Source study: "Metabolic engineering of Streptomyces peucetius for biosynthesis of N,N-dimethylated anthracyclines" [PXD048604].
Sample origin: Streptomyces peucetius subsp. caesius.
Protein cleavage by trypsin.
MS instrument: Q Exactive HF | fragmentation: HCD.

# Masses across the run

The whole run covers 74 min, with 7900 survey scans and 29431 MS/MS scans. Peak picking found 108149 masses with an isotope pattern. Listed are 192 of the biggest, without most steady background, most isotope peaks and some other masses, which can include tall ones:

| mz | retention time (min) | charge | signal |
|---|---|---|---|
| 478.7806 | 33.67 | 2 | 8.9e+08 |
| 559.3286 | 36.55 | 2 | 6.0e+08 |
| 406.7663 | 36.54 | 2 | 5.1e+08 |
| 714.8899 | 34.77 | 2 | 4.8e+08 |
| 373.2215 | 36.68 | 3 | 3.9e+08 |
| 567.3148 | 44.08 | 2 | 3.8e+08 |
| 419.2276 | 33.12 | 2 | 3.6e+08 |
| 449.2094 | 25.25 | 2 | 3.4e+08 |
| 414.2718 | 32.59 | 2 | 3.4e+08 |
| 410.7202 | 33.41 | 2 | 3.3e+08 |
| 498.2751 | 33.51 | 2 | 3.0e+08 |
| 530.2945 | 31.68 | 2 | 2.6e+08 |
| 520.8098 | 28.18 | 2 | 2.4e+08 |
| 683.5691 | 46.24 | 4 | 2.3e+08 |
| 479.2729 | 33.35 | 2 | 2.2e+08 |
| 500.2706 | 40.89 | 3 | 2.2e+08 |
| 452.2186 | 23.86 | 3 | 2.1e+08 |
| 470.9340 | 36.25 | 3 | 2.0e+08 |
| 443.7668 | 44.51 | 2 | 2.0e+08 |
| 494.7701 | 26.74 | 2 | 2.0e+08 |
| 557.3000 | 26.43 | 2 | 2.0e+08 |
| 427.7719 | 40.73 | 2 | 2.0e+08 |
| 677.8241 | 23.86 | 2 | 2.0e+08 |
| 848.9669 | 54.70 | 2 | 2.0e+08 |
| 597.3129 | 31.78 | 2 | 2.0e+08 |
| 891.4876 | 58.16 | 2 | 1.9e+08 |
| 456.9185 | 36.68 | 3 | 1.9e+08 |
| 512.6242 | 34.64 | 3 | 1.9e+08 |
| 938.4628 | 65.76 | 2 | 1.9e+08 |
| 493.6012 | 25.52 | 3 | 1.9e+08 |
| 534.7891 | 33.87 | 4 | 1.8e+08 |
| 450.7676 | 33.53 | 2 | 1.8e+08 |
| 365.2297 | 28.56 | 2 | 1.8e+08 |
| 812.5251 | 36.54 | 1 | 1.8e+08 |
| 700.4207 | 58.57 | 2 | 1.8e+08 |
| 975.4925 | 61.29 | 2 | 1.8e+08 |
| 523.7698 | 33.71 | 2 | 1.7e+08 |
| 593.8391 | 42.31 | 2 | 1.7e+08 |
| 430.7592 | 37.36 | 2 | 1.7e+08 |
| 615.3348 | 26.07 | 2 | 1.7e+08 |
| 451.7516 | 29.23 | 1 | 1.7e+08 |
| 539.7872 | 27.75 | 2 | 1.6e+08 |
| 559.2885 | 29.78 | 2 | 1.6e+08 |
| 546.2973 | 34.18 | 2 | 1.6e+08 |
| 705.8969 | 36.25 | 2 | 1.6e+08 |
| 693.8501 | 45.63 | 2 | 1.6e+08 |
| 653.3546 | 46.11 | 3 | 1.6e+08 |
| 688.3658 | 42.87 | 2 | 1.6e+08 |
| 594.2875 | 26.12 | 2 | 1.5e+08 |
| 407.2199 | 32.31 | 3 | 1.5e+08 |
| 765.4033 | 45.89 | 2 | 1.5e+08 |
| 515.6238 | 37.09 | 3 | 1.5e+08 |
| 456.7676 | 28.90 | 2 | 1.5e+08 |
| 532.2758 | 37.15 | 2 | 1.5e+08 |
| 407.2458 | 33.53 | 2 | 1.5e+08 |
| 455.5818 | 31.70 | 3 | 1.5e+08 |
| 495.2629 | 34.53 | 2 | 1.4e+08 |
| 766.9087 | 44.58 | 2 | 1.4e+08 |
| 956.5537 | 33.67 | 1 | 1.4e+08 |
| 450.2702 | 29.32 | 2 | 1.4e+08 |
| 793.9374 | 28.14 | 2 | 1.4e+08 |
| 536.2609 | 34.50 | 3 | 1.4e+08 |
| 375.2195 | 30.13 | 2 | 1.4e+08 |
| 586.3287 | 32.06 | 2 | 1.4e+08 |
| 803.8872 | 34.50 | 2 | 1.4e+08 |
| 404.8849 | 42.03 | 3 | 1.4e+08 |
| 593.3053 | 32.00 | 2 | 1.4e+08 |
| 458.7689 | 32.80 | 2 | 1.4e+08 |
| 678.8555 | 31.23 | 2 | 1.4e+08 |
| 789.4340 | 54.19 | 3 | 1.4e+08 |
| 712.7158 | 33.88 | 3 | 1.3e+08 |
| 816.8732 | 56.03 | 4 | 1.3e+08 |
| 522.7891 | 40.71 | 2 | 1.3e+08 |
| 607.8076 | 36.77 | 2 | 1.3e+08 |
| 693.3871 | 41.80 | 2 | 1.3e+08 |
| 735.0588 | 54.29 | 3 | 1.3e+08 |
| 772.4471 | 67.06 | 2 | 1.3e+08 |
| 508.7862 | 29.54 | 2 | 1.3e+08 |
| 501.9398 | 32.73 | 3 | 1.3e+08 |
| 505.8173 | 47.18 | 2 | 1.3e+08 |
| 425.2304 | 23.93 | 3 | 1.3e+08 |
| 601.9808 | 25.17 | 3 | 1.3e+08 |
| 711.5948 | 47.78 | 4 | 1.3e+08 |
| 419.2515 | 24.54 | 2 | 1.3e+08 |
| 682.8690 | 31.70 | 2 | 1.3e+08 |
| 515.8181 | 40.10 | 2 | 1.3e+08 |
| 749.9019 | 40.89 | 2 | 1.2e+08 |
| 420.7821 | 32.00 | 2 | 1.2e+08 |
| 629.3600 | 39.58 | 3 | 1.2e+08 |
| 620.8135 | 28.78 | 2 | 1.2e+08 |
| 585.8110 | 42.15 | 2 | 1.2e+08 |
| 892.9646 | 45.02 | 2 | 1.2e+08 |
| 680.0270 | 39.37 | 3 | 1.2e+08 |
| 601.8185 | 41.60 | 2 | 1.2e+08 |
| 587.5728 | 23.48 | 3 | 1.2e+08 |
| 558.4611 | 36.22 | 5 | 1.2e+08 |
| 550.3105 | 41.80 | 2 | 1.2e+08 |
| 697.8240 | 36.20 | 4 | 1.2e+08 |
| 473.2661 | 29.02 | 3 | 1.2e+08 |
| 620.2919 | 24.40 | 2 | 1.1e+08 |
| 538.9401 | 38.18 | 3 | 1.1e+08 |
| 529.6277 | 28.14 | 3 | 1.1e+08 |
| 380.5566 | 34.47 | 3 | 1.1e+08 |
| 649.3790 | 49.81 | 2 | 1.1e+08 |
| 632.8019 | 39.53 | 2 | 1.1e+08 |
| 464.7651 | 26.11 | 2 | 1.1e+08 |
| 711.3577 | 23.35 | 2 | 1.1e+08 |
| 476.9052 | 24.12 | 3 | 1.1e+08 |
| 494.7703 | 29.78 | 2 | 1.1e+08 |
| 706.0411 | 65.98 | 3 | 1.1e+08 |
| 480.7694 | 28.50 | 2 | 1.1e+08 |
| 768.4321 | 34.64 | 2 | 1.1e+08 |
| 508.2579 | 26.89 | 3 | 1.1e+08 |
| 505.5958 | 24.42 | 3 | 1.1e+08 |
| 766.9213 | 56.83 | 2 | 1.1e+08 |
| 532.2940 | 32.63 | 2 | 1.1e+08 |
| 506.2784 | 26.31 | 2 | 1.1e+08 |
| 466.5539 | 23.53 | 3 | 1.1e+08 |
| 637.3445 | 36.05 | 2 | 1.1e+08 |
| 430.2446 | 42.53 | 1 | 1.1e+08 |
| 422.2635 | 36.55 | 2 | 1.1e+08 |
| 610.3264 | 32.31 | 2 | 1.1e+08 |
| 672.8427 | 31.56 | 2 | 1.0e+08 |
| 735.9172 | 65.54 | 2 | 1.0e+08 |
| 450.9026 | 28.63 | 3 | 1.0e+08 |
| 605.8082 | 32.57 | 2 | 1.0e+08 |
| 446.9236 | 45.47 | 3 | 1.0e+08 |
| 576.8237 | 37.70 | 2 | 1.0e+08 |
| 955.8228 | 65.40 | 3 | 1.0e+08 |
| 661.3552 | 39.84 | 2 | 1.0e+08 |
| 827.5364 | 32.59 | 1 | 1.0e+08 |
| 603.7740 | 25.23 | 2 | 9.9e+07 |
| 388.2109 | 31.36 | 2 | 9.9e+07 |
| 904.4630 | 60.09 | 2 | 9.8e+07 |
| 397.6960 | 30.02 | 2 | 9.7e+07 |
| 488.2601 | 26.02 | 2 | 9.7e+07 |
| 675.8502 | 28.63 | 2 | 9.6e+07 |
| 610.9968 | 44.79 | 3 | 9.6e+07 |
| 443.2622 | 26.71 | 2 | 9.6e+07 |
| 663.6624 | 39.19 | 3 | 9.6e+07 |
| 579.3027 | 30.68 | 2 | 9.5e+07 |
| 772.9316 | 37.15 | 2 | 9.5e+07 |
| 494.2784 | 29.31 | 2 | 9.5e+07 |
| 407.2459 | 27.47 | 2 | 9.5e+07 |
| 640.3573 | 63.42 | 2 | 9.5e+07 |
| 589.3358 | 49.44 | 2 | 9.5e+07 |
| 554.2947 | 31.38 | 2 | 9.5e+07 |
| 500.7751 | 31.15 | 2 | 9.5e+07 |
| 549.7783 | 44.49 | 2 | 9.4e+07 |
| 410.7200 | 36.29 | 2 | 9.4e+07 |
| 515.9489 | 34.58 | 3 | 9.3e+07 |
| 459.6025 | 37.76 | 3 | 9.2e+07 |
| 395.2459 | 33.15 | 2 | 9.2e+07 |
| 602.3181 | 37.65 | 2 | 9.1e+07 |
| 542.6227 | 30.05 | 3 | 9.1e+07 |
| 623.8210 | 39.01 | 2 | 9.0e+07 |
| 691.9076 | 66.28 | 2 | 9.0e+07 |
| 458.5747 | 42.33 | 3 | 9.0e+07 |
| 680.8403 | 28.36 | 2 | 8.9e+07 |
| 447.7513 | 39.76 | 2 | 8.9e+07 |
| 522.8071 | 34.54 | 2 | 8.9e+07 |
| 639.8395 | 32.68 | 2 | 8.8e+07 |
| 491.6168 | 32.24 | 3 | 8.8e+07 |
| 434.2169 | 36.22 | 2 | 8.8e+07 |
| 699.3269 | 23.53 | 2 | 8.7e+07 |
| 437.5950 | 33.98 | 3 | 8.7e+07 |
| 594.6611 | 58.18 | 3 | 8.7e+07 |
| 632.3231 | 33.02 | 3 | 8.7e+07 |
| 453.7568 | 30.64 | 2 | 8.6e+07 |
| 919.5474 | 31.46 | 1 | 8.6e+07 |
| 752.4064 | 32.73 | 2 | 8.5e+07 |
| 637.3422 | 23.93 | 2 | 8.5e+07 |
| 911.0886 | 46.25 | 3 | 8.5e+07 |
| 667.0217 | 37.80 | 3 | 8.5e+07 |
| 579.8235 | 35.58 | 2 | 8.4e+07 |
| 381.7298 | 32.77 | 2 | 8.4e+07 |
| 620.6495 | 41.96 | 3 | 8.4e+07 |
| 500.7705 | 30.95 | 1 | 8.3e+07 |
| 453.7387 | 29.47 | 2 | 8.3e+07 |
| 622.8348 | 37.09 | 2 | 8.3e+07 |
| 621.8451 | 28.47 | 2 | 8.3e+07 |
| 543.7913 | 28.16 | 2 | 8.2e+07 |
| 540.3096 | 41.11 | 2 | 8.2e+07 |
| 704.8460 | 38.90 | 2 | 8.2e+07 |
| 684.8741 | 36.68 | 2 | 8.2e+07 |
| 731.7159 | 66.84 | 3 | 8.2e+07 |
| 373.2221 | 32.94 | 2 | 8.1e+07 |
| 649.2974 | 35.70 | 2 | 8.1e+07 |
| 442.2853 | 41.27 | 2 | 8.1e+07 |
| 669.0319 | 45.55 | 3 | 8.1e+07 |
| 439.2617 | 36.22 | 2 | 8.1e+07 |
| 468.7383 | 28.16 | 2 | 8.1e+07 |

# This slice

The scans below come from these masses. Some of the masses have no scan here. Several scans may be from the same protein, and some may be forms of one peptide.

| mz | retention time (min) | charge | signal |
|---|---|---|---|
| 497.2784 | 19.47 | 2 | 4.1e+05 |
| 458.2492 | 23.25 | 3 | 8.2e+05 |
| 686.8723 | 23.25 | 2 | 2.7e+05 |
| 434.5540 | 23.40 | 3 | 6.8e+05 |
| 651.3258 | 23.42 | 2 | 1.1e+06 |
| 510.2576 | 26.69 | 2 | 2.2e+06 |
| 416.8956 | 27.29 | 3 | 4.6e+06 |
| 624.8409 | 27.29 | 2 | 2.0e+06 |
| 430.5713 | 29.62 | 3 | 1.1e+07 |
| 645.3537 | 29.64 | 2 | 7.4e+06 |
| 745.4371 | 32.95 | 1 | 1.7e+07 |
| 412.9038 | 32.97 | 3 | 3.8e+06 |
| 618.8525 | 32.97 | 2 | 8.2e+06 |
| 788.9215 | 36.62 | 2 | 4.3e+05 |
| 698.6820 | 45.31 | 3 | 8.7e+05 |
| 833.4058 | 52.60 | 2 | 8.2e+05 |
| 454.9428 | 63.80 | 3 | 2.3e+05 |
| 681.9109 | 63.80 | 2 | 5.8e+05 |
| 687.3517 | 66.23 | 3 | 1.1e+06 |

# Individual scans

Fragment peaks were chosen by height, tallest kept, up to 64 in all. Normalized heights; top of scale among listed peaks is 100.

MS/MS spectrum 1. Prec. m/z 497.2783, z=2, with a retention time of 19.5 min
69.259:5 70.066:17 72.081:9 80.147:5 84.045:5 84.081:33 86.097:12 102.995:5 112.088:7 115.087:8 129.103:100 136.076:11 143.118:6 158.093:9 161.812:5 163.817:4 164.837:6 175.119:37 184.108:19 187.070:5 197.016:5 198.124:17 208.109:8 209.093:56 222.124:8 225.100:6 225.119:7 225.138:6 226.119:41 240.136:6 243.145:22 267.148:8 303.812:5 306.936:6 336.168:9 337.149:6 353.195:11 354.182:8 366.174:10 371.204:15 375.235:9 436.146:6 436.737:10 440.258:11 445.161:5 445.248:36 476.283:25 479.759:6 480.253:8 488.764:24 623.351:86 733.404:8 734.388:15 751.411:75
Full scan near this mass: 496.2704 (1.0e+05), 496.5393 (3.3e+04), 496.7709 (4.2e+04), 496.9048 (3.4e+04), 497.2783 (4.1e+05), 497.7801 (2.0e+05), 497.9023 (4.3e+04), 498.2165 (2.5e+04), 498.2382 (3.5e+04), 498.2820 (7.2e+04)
Fragment assignments:
  175.119 y1
  375.235 y3
  476.283 y4
  623.351 y5
  751.411 y6
  440.258 y7(2+)
  243.145 b2
  371.204 b3
  158.093 y1-NH3
  733.404 y6-H2O
  734.388 y6-NH3
  225.138 b2-H2O
  226.119 b2-NH3
  353.195 b3-H2O
  488.764 precursor-NH3(2+)
  72.081 immonium V
  84.045 immonium Q-NH3
  84.081 immonium K-NH3
  112.088 immonium R-NH3
Likeliest peptide: NKQFTTVR
P(correct): 99%
Protein: Cell wall synthesis protein Wag31 (OGH68_09060, A0ABY6I4E7)

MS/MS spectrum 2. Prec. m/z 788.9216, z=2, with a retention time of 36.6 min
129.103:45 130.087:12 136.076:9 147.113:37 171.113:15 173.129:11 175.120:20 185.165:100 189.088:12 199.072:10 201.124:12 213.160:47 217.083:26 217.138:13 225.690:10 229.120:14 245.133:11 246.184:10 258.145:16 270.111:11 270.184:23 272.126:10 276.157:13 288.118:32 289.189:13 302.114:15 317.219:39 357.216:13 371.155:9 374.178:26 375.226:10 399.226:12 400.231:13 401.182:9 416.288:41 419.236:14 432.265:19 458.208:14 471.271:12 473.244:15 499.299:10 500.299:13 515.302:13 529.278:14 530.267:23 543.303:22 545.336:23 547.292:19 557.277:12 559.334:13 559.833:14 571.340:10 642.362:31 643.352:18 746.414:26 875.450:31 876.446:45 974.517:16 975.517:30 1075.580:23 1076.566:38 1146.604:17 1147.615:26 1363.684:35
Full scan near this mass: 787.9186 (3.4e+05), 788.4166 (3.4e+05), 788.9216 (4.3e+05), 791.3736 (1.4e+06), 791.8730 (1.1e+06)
Fragment assignments:
  147.113 y1
  276.157 y2
  375.226 y3
  746.414 y7
  875.450 y8
  974.517 y9
  1075.580 y10
  1146.604 y11
  213.160 b2
  129.103 y1-H2O
  130.087 y1-NH3
  258.145 y2-H2O
  357.216 y3-H2O
  529.278 y10-H2O(2+)
  185.165 a2
  270.111 internal SEA-H2O
  288.118 internal SEA
  876.446 y8 isotope
  975.517 y9 isotope
  1147.615 y11 isotope
Likeliest peptide: LVSEATVEGNSLVEK at M+2
P(correct): 99%
Protein: Large Ala/Glu-rich protein (OGH68_25180, A0ABY6IBR4)

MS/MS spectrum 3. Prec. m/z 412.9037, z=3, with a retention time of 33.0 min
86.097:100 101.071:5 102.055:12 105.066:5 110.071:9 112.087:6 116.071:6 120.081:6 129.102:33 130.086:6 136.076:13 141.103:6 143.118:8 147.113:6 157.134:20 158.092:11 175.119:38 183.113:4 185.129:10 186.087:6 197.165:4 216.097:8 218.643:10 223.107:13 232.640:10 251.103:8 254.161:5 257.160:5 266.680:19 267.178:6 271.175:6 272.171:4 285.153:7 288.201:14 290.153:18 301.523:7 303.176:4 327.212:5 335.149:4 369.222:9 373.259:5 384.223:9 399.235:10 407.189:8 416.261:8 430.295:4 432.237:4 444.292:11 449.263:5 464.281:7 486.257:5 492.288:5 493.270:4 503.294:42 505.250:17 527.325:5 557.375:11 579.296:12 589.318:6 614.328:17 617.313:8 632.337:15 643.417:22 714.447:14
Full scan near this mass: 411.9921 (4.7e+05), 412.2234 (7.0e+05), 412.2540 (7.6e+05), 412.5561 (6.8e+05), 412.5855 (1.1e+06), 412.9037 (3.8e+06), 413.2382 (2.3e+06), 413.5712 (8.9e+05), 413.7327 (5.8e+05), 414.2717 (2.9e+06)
Fragment assignments:
  175.119 y1
  288.201 y2
  416.261 y3
  503.294 y4
  632.337 y5
  492.288 b4
  158.092 y1-NH3
  271.175 y2-NH3
  399.235 y3-NH3
  614.328 y5-H2O
  86.097 immonium L/I
  101.071 immonium Q
  102.055 immonium E
  112.087 immonium R-NH3
  136.076 immonium Y
Likeliest peptide: LKSYLESQLR
P(correct): 99%
Protein: Cell wall synthesis protein Wag31 (OGH68_09060, A0ABY6I4E7)

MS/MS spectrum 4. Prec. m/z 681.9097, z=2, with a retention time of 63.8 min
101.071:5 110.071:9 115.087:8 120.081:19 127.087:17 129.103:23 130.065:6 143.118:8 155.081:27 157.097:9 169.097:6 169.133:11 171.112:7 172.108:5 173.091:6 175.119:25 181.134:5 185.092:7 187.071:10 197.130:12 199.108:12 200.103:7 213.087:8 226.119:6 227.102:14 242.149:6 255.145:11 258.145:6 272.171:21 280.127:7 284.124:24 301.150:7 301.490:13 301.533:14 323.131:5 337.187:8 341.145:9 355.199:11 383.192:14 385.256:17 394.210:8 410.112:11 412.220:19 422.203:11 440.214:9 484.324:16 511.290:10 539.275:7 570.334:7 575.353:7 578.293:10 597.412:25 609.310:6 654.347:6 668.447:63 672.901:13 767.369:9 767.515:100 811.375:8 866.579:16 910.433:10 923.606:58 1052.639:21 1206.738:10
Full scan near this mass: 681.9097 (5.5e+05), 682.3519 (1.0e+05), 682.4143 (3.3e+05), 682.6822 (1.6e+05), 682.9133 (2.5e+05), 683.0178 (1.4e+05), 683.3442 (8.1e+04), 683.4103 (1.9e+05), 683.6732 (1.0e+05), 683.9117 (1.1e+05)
Fragment assignments:
  175.119 y1
  272.171 y2
  385.256 y3
  484.324 y4
  597.412 y5
  668.447 y6
  767.515 y7
  866.579 y8
  923.606 y9
  1052.639 y10
  575.353 y11(2+)
  157.097 b2
  440.214 b5
  255.145 y2-NH3
  422.203 b5-H2O
  578.293 b7-H2O
  129.103 a2
  412.220 a5
  672.901 precursor-H2O(2+)
  127.087 internal GP-CO
  143.118 internal VA-CO
  155.081 internal GP
  171.112 internal VA
  187.071 internal EG
  199.108 internal PE-CO
  227.102 internal PE
  284.124 internal GPE
  341.145 internal GPEG
  383.192 internal VGPE
Likeliest peptide: GVGPEGVVALVLPR
P(correct): 99%
Protein: Non-ribosomal peptide synthase/polyketide synthase (OGH68_27505, A0ABY6ICW0)

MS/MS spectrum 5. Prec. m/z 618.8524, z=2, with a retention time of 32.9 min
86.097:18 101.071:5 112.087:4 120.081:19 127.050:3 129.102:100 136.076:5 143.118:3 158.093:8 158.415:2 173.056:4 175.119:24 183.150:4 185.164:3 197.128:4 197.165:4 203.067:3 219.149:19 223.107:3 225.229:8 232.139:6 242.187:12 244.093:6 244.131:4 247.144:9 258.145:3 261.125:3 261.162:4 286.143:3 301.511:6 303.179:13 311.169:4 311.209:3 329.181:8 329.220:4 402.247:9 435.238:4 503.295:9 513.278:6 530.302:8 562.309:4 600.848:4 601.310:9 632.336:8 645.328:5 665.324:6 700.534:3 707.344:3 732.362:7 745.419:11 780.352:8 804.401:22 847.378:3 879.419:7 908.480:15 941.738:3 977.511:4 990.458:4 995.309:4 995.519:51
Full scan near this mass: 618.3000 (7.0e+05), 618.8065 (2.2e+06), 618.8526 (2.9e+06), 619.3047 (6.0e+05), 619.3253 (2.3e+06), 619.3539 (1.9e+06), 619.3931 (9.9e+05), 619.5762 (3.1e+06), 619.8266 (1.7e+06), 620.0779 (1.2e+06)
The same neutral mass as scan 3, at another charge and at about the same time. The peaks in common include that scan's y1, y4 and y5.
Fragment assignments:
  175.119 y1
  503.295 y4
  632.336 y5
  745.419 y6
  908.480 y7
  995.519 y8
  562.309 y9(2+)
  242.187 b2
  329.220 b3
  158.093 y1-NH3
  977.511 y8-H2O
  311.209 b3-H2O
  311.169 internal SQL-H2O
  329.181 internal SQL
  86.097 immonium L/I
  101.071 immonium Q
  112.087 immonium R-NH3
  136.076 immonium Y
Likeliest peptide: LKSYLESQLR
P(correct): 99%
Protein: Cell wall synthesis protein Wag31 (OGH68_09060, A0ABY6I4E7)
Further peaks fit a co-eluting peptide: KVVITKDETTIVDGAGDSDQVAGR/4 at m/z 619.33, with y2 232.139, y3 303.179, y4 402.247, y5 530.302, y6 645.328, y7 732.362

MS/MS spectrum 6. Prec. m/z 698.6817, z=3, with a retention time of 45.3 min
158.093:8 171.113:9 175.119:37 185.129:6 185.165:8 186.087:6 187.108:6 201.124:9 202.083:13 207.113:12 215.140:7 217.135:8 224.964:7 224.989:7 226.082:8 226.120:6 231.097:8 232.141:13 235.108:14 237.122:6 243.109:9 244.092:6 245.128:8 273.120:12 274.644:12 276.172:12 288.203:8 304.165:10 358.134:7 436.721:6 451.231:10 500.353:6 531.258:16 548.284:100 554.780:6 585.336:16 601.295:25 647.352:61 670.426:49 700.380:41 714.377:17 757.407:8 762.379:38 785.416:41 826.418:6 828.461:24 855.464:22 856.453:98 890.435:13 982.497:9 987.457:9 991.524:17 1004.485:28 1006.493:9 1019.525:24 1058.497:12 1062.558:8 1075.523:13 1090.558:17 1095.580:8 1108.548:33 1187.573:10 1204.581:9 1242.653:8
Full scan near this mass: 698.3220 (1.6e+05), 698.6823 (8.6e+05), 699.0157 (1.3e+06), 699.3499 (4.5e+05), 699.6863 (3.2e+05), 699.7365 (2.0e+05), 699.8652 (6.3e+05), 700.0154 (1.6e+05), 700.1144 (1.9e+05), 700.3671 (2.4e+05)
Fragment assignments:
  175.119 y1
  304.165 y2
  451.231 y3
  226.120 y3(2+)
  548.284 y4
  274.644 y4(2+)
  647.352 y5
  762.379 y6
  890.435 y7
  1004.485 y8
  1075.523 y9
  601.295 b5
  714.377 b6
  785.416 b7
  856.453 b8
  1019.525 b9
  1090.558 b10
  1204.581 b11
  158.093 y1-NH3
  531.258 y4-NH3
  436.721 y7-H2O(2+)
  987.457 y8-NH3
  1058.497 y9-NH3
  1187.573 b11-NH3
  828.461 a8
  991.524 a9
  1062.558 a10
  185.129 internal LA
  186.087 internal AN
  207.113 internal AY-CO
  217.135 internal PF-CO
  231.097 internal ET
  235.108 internal AY
  243.109 internal NQ
  244.092 internal QD
  245.128 internal PF
  358.134 internal NQD
Likeliest peptide: VRETDLAAYANQDVPFER
P(correct): 99%
Protein: Non-ribosomal peptide synthase/polyketide synthase (OGH68_27505, A0ABY6ICW0)

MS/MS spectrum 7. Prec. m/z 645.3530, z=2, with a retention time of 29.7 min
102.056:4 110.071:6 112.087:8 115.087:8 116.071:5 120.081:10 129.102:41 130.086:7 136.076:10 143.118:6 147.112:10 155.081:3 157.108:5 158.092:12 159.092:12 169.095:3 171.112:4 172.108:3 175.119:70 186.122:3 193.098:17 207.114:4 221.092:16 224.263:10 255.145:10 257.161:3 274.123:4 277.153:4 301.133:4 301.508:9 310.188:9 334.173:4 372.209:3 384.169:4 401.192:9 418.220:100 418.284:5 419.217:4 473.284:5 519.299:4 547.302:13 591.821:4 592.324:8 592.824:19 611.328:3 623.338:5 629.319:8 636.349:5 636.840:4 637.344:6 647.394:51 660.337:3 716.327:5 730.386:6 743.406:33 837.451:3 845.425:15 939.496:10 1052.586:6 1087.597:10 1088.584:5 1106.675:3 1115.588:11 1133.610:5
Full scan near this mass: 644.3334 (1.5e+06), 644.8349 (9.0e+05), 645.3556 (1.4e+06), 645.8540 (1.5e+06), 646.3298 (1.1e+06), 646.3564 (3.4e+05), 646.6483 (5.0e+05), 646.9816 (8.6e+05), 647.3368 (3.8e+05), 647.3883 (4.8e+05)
Fragment assignments:
  175.119 y1
  743.406 y7
  372.209 y7(2+)
  221.092 b2
  334.173 b3
  547.302 b5
  1115.588 b11
  157.108 y1-H2O
  158.092 y1-NH3
  629.319 y6-NH3
  939.496 y9-NH3
  1052.586 y10-NH3
  193.098 a2
  1087.597 a11
  636.349 precursor-H2O(2+)
  636.840 precursor-NH3(2+)
  102.056 immonium E
  112.087 immonium R-NH3
  136.076 immonium Y
Likeliest peptide: GYLGRPGLTAER
P(correct): 90%
Protein: Non-ribosomal peptide synthase/polyketide synthase (OGH68_27505, A0ABY6ICW0)

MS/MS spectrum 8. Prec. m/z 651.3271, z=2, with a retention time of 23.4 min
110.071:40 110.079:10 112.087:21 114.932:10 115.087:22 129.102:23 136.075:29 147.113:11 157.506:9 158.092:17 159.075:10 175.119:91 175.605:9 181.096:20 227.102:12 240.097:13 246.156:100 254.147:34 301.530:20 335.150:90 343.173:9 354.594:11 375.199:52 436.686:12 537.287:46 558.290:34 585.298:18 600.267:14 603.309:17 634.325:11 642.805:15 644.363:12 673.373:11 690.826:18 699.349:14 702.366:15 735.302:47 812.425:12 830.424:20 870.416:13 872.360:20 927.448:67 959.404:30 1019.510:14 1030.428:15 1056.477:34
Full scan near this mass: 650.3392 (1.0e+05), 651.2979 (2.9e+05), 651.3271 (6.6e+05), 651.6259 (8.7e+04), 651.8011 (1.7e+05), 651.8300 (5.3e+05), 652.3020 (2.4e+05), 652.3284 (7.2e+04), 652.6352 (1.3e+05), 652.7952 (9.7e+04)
Fragment assignments:
  175.119 y1
  246.156 y2
  375.199 y3
  603.309 y5
  702.366 y6
  830.424 y7
  558.290 y9(2+)
  343.173 b3
  600.267 b5
  699.349 b6
  812.425 b7
  927.448 b8
  1056.477 b9
  158.092 y1-NH3
  585.298 y5-H2O
  159.075 a2
  642.805 precursor-NH3(2+)
  112.087 immonium R-NH3
Likeliest peptide: ADREQVLDEAR
P(correct): 99%
Protein: Large Ala/Glu-rich protein (OGH68_25180, A0ABY6IBR4)

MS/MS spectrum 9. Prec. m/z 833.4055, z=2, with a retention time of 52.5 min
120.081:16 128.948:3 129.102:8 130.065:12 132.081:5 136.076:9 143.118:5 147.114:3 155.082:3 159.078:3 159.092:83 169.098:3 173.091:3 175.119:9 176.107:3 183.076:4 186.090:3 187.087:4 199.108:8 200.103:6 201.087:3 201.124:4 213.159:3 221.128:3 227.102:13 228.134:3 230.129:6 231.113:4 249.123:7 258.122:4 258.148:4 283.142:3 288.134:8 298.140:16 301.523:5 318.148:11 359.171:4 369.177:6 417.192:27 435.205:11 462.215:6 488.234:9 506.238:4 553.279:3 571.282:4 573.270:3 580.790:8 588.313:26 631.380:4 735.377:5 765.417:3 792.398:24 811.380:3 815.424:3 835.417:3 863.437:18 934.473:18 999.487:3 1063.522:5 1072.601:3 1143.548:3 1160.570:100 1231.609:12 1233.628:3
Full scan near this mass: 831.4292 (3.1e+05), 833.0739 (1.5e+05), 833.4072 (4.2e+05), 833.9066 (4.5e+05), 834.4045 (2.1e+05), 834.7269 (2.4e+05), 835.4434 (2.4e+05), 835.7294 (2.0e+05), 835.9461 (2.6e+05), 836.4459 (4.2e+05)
Fragment assignments:
  175.119 y1
  588.313 y6
  735.377 y7
  792.398 y8
  863.437 y9
  934.473 y10
  1063.522 y11
  1160.570 y12
  580.790 y12(2+)
  1231.609 y13
  249.123 b2
  435.205 b3
  506.238 b4
  571.282 y6-NH3
  1143.548 y12-NH3
  231.113 b2-H2O
  417.192 b3-H2O
  488.234 b4-H2O
  221.128 a2
  159.078 internal AS
  169.098 internal AP
  173.091 internal EA-CO
  183.076 internal EA-H2O
  199.108 internal PE-CO
  200.103 internal AAG
  201.087 internal EA
  227.102 internal PE
  230.129 internal WA-CO
  258.122 internal WA
  288.134 internal TW
  298.140 internal APE
  359.171 internal TWA
  369.177 internal APEA
  573.270 internal PEAAGF
  120.081 immonium F
  159.092 immonium W
Likeliest peptide: FTWAPEAAGFPASTGR
P(correct): 99%

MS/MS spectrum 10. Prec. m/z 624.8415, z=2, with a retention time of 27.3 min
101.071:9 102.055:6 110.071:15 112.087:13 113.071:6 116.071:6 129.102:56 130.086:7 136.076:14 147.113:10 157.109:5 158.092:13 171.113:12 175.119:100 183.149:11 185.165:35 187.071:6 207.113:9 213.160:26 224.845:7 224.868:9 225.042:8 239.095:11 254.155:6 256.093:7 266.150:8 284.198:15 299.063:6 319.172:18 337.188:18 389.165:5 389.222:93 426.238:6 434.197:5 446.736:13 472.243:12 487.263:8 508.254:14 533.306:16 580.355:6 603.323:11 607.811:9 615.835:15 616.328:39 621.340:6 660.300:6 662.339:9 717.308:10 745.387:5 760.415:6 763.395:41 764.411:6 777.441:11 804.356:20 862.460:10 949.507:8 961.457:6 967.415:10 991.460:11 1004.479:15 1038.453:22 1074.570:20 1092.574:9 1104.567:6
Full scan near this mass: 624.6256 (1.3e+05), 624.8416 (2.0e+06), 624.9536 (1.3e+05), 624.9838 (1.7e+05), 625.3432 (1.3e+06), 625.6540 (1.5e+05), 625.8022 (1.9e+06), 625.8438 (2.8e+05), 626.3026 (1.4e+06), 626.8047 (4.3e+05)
Fragment assignments:
  175.119 y1
  508.254 y4
  777.441 y6
  389.222 y6(2+)
  446.736 y7(2+)
  472.243 b4
  1074.570 b9
  157.109 y1-H2O
  158.092 y1-NH3
  434.197 y3-NH3
  760.415 y6-NH3
  1004.479 y8-NH3
  615.835 precursor-H2O(2+)
  616.328 precursor-NH3(2+)
  102.055 immonium E
  112.087 immonium R-NH3
Likeliest peptide: KVEDLRGFER
P(correct): 90%
Protein: Cell wall synthesis protein Wag31 (OGH68_09060, A0ABY6I4E7)

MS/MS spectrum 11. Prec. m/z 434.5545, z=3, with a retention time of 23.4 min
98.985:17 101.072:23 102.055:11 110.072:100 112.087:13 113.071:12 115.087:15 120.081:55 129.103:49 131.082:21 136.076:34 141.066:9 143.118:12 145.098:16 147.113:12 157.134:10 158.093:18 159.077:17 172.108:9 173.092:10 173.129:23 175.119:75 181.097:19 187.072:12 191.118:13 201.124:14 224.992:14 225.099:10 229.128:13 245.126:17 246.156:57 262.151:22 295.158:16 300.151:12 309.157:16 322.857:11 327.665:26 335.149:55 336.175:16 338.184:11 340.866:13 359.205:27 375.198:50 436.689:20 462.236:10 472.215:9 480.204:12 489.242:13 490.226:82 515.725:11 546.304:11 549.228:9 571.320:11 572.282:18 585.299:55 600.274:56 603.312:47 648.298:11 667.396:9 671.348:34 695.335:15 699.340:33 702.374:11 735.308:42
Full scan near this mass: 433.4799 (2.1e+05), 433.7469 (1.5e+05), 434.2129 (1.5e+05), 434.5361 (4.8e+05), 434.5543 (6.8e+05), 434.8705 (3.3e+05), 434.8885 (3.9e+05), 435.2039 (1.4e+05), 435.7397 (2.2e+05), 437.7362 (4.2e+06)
The same neutral mass as scan 8, at another charge and at about the same time. Recurring here: that scan's b5, b6, y1, y2, y3, y5 and y6.
Fragment assignments:
  175.119 y1
  246.156 y2
  375.198 y3
  490.226 y4
  603.312 y5
  702.374 y6
  187.072 b2
  472.215 b4
  600.274 b5
  699.340 b6
  158.093 y1-NH3
  229.128 y2-NH3
  585.299 y5-H2O
  159.077 a2
  572.282 a5
  671.348 a6
  101.072 immonium Q
  102.055 immonium E
  112.087 immonium R-NH3
Likeliest peptide: ADREQVLDEAR
P(correct): 99%
Protein: Large Ala/Glu-rich protein (OGH68_25180, A0ABY6IBR4)

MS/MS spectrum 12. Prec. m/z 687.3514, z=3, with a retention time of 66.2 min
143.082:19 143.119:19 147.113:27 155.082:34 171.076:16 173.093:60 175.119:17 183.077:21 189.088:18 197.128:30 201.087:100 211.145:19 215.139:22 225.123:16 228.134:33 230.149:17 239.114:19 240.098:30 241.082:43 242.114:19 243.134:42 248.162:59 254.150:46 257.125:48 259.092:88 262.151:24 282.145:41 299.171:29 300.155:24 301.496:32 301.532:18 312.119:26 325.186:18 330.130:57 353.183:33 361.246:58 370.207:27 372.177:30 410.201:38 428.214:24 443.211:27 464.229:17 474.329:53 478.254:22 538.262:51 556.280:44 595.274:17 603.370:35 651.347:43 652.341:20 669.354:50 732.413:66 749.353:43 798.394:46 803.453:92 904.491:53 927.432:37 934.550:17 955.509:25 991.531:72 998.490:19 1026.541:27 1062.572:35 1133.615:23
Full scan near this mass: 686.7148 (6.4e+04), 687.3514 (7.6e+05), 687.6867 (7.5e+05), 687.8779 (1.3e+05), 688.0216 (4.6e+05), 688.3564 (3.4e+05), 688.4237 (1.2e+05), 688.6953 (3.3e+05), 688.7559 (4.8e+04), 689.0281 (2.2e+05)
Fragment assignments:
  147.113 y1
  248.162 y2
  361.246 y3
  474.329 y4
  603.370 y5
  732.413 y6
  803.453 y7
  904.491 y8
  991.531 y9
  1062.572 y10
  1133.615 y11
  201.087 b2
  300.155 b3
  428.214 b4
  556.280 b5
  669.354 b6
  798.394 b7
  927.432 b8
  998.490 b9
  230.149 y2-H2O
  183.077 b2-H2O
  282.145 b3-H2O
  410.201 b4-H2O
  538.262 b5-H2O
  651.347 b6-H2O
  652.341 b6-NH3
  173.093 a2
  143.082 internal AA
  171.076 internal ST-H2O
  189.088 internal ST
  197.128 internal LT-H2O
  215.139 internal LT
  225.123 internal IE-H2O
  228.134 internal VQ
  241.082 internal EE-H2O
  243.134 internal IE
  257.125 internal QQ
  259.092 internal EE
  299.171 internal AVQ
  312.119 internal EEA-H2O
  330.130 internal EEA
  370.207 internal QQI
  372.177 internal IEE
  443.211 internal IEEA
Likeliest peptide: EAVQQIEEAASTAEELLTK
P(correct): 99%
Protein: Large Ala/Glu-rich protein (OGH68_25180, A0ABY6IBR4)

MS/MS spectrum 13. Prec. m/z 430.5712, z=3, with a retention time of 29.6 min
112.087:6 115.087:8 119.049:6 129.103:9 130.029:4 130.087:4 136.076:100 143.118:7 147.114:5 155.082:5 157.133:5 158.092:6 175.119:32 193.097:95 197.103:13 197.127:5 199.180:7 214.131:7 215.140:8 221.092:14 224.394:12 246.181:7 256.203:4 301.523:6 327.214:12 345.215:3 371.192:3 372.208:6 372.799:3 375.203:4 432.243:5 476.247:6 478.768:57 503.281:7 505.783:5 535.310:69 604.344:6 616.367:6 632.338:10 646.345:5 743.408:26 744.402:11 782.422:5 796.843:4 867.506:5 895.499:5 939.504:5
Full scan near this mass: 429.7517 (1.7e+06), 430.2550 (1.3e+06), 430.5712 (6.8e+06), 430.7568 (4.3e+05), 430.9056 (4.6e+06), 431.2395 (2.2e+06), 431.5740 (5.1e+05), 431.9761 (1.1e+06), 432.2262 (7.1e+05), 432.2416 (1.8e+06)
Same neutral mass as scan 7, in a different charge state and at about the same time. Shared peaks include that scan's b2, y1, y7 and y7(2+).
Fragment assignments:
  175.119 y1
  375.203 y3
  476.247 y4
  646.345 y6
  743.408 y7
  372.208 y7(2+)
  478.768 y9(2+)
  535.310 y10(2+)
  221.092 b2
  158.092 y1-NH3
  939.504 y9-NH3
  193.097 a2
  155.082 internal PG
  197.127 internal LT-H2O
  214.131 internal GR
  215.140 internal LT
  327.214 internal LGR
  112.087 immonium R-NH3
  136.076 immonium Y
Likeliest peptide: GYLGRPGLTAER
P(correct): 99%
Protein: Non-ribosomal peptide synthase/polyketide synthase (OGH68_27505, A0ABY6ICW0)

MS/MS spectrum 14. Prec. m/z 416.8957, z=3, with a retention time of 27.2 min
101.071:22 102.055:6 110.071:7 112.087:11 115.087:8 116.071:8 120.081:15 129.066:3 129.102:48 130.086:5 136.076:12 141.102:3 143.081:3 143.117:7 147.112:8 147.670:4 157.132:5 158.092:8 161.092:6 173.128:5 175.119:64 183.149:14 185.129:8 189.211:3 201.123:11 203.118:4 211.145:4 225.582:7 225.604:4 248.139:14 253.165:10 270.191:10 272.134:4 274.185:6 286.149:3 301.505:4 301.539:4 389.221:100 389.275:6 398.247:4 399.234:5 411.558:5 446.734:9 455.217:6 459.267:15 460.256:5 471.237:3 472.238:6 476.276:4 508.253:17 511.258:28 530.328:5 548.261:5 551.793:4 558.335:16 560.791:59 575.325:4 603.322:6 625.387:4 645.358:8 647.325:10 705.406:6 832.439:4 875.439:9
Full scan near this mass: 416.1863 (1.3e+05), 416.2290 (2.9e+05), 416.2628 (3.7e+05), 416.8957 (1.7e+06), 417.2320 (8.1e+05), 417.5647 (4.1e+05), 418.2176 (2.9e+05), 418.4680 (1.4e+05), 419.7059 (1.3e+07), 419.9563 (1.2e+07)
Same neutral mass as scan 10, at another charge and at about the same time. Shared peaks include scan 10's b4, y1, y4, y6(2+) and y7(2+).
Fragment assignments:
  175.119 y1
  508.253 y4
  389.221 y6(2+)
  446.734 y7(2+)
  511.258 y8(2+)
  560.791 y9(2+)
  472.238 b4
  158.092 y1-NH3
  286.149 y2-H2O
  647.325 y5-NH3
  875.439 y7-NH3
  551.793 y9-H2O(2+)
  211.145 b2-NH3
  455.217 b4-NH3
  270.191 internal LR
  102.055 immonium E
  112.087 immonium R-NH3
  120.081 immonium F
Likeliest peptide: KVEDLRGFER
P(correct): 99%
Protein: Cell wall synthesis protein Wag31 (OGH68_09060, A0ABY6I4E7)

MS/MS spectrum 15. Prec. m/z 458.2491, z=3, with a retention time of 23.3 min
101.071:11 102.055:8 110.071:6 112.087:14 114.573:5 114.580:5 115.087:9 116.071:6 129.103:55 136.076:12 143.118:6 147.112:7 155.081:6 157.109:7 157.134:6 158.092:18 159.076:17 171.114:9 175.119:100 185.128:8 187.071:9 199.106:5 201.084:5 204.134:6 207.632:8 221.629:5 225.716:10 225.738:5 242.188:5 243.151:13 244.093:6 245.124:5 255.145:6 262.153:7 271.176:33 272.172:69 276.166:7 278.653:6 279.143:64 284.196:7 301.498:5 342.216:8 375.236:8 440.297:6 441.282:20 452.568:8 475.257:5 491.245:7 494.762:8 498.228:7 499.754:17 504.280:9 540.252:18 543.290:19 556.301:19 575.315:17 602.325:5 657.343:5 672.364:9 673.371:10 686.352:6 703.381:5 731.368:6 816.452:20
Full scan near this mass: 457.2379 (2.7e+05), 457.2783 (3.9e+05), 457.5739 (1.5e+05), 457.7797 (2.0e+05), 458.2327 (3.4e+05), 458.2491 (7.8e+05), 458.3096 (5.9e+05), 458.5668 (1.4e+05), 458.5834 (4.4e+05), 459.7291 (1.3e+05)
Fragment assignments:
  175.119 y1
  262.153 y2
  375.236 y3
  504.280 y4
  575.315 y5
  703.381 y6
  816.452 y7
  157.109 b2(2+)
  221.629 b3(2+)
  279.143 b4(2+)
  499.754 b8(2+)
  556.301 b9(2+)
  158.092 y1-NH3
  245.124 y2-NH3
  686.352 y6-NH3
  540.252 b4-NH3
  491.245 b8-NH3(2+)
  452.568 precursor-NH3(3+)
  101.071 immonium Q
  102.055 immonium E
  112.087 immonium R-NH3
Likeliest peptide: RREDIQAEISR
P(correct): 99%
Protein: Large Ala/Glu-rich protein (OGH68_25180, A0ABY6IBR4)

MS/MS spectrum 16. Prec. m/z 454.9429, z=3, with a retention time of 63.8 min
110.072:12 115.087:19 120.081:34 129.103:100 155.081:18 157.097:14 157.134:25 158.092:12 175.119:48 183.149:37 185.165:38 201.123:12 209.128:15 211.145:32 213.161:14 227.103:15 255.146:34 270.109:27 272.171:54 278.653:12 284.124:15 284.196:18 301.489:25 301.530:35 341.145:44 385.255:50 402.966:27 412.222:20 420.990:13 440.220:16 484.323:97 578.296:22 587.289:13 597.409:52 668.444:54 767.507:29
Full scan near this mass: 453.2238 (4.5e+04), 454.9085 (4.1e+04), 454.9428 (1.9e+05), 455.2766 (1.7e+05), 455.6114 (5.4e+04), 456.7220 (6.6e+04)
The same neutral mass as scan 4, at another charge and at about the same time. The peaks in common include scan 4's b2, y1, y2, y3, y4, y5, y6 and y7.
Fragment assignments:
  175.119 y1
  272.171 y2
  385.255 y3
  484.323 y4
  597.409 y5
  668.444 y6
  767.507 y7
  157.097 b2
  158.092 y1-NH3
  255.146 y2-NH3
  578.296 b7-H2O
  129.103 a2
  155.081 internal GP
  183.149 internal LP-CO
  185.165 internal LV-CO
  211.145 internal LP
  213.161 internal LV
  227.103 internal PE
  284.124 internal GPE
  284.196 internal VAL
  341.145 internal GPEG
Likeliest peptide: GVGPEGVVALVLPR
P(correct): 99%
Protein: Non-ribosomal peptide synthase/polyketide synthase (OGH68_27505, A0ABY6ICW0)

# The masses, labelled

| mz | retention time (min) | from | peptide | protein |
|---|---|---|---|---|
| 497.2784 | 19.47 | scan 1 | NKQFTTVR | Cell wall synthesis protein Wag31 (A0ABY6I4E7) |
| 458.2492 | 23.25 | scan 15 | RREDIQAEISR | Large Ala/Glu-rich protein (A0ABY6IBR4) |
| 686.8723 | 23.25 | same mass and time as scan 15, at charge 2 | RREDIQAEISR | Large Ala/Glu-rich protein (A0ABY6IBR4) |
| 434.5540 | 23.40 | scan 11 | ADREQVLDEAR | Large Ala/Glu-rich protein (A0ABY6IBR4) |
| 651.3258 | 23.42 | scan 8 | ADREQVLDEAR | Large Ala/Glu-rich protein (A0ABY6IBR4) |
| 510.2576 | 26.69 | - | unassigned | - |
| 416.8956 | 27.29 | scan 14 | KVEDLRGFER | Cell wall synthesis protein Wag31 (A0ABY6I4E7) |
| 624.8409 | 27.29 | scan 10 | KVEDLRGFER | Cell wall synthesis protein Wag31 (A0ABY6I4E7) |
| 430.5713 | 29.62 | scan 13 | GYLGRPGLTAER | Non-ribosomal peptide synthase/polyketide synthase (A0ABY6ICW0) |
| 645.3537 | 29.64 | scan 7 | GYLGRPGLTAER | Non-ribosomal peptide synthase/polyketide synthase (A0ABY6ICW0) |
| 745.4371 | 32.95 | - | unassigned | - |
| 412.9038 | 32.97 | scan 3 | LKSYLESQLR | Cell wall synthesis protein Wag31 (A0ABY6I4E7) |
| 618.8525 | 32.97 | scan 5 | LKSYLESQLR | Cell wall synthesis protein Wag31 (A0ABY6I4E7) |
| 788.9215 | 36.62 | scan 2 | LVSEATVEGNSLVEK at M+2 | Large Ala/Glu-rich protein (A0ABY6IBR4) |
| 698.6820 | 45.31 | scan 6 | VRETDLAAYANQDVPFER | Non-ribosomal peptide synthase/polyketide synthase (A0ABY6ICW0) |
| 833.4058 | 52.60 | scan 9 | FTWAPEAAGFPASTGR | - |
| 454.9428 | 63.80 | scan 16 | GVGPEGVVALVLPR | Non-ribosomal peptide synthase/polyketide synthase (A0ABY6ICW0) |
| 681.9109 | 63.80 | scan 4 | GVGPEGVVALVLPR | Non-ribosomal peptide synthase/polyketide synthase (A0ABY6ICW0) |
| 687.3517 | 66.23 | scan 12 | EAVQQIEEAASTAEELLTK | Large Ala/Glu-rich protein (A0ABY6IBR4) |

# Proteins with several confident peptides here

- Scans 1, 3, 5, 10 and 14: 3 peptides of Cell wall synthesis protein Wag31 (OGH68_09060, A0ABY6I4E7). These scans cover residues 10-17, 256-265 and 271-280 of its 380 residues.
- Scans 2, 8, 11, 12 and 15: 4 peptides of Large Ala/Glu-rich protein (OGH68_25180, A0ABY6IBR4). These scans cover residues 470-488, 971-981, 1155-1169 and 1311-1321 of its 1367 residues.
- Scans 4, 6, 7, 13 and 16: 3 peptides of Non-ribosomal peptide synthase/polyketide synthase (OGH68_27505, A0ABY6ICW0). These scans cover residues 869-886, 2114-2127 and 2393-2404 of its 8258 residues.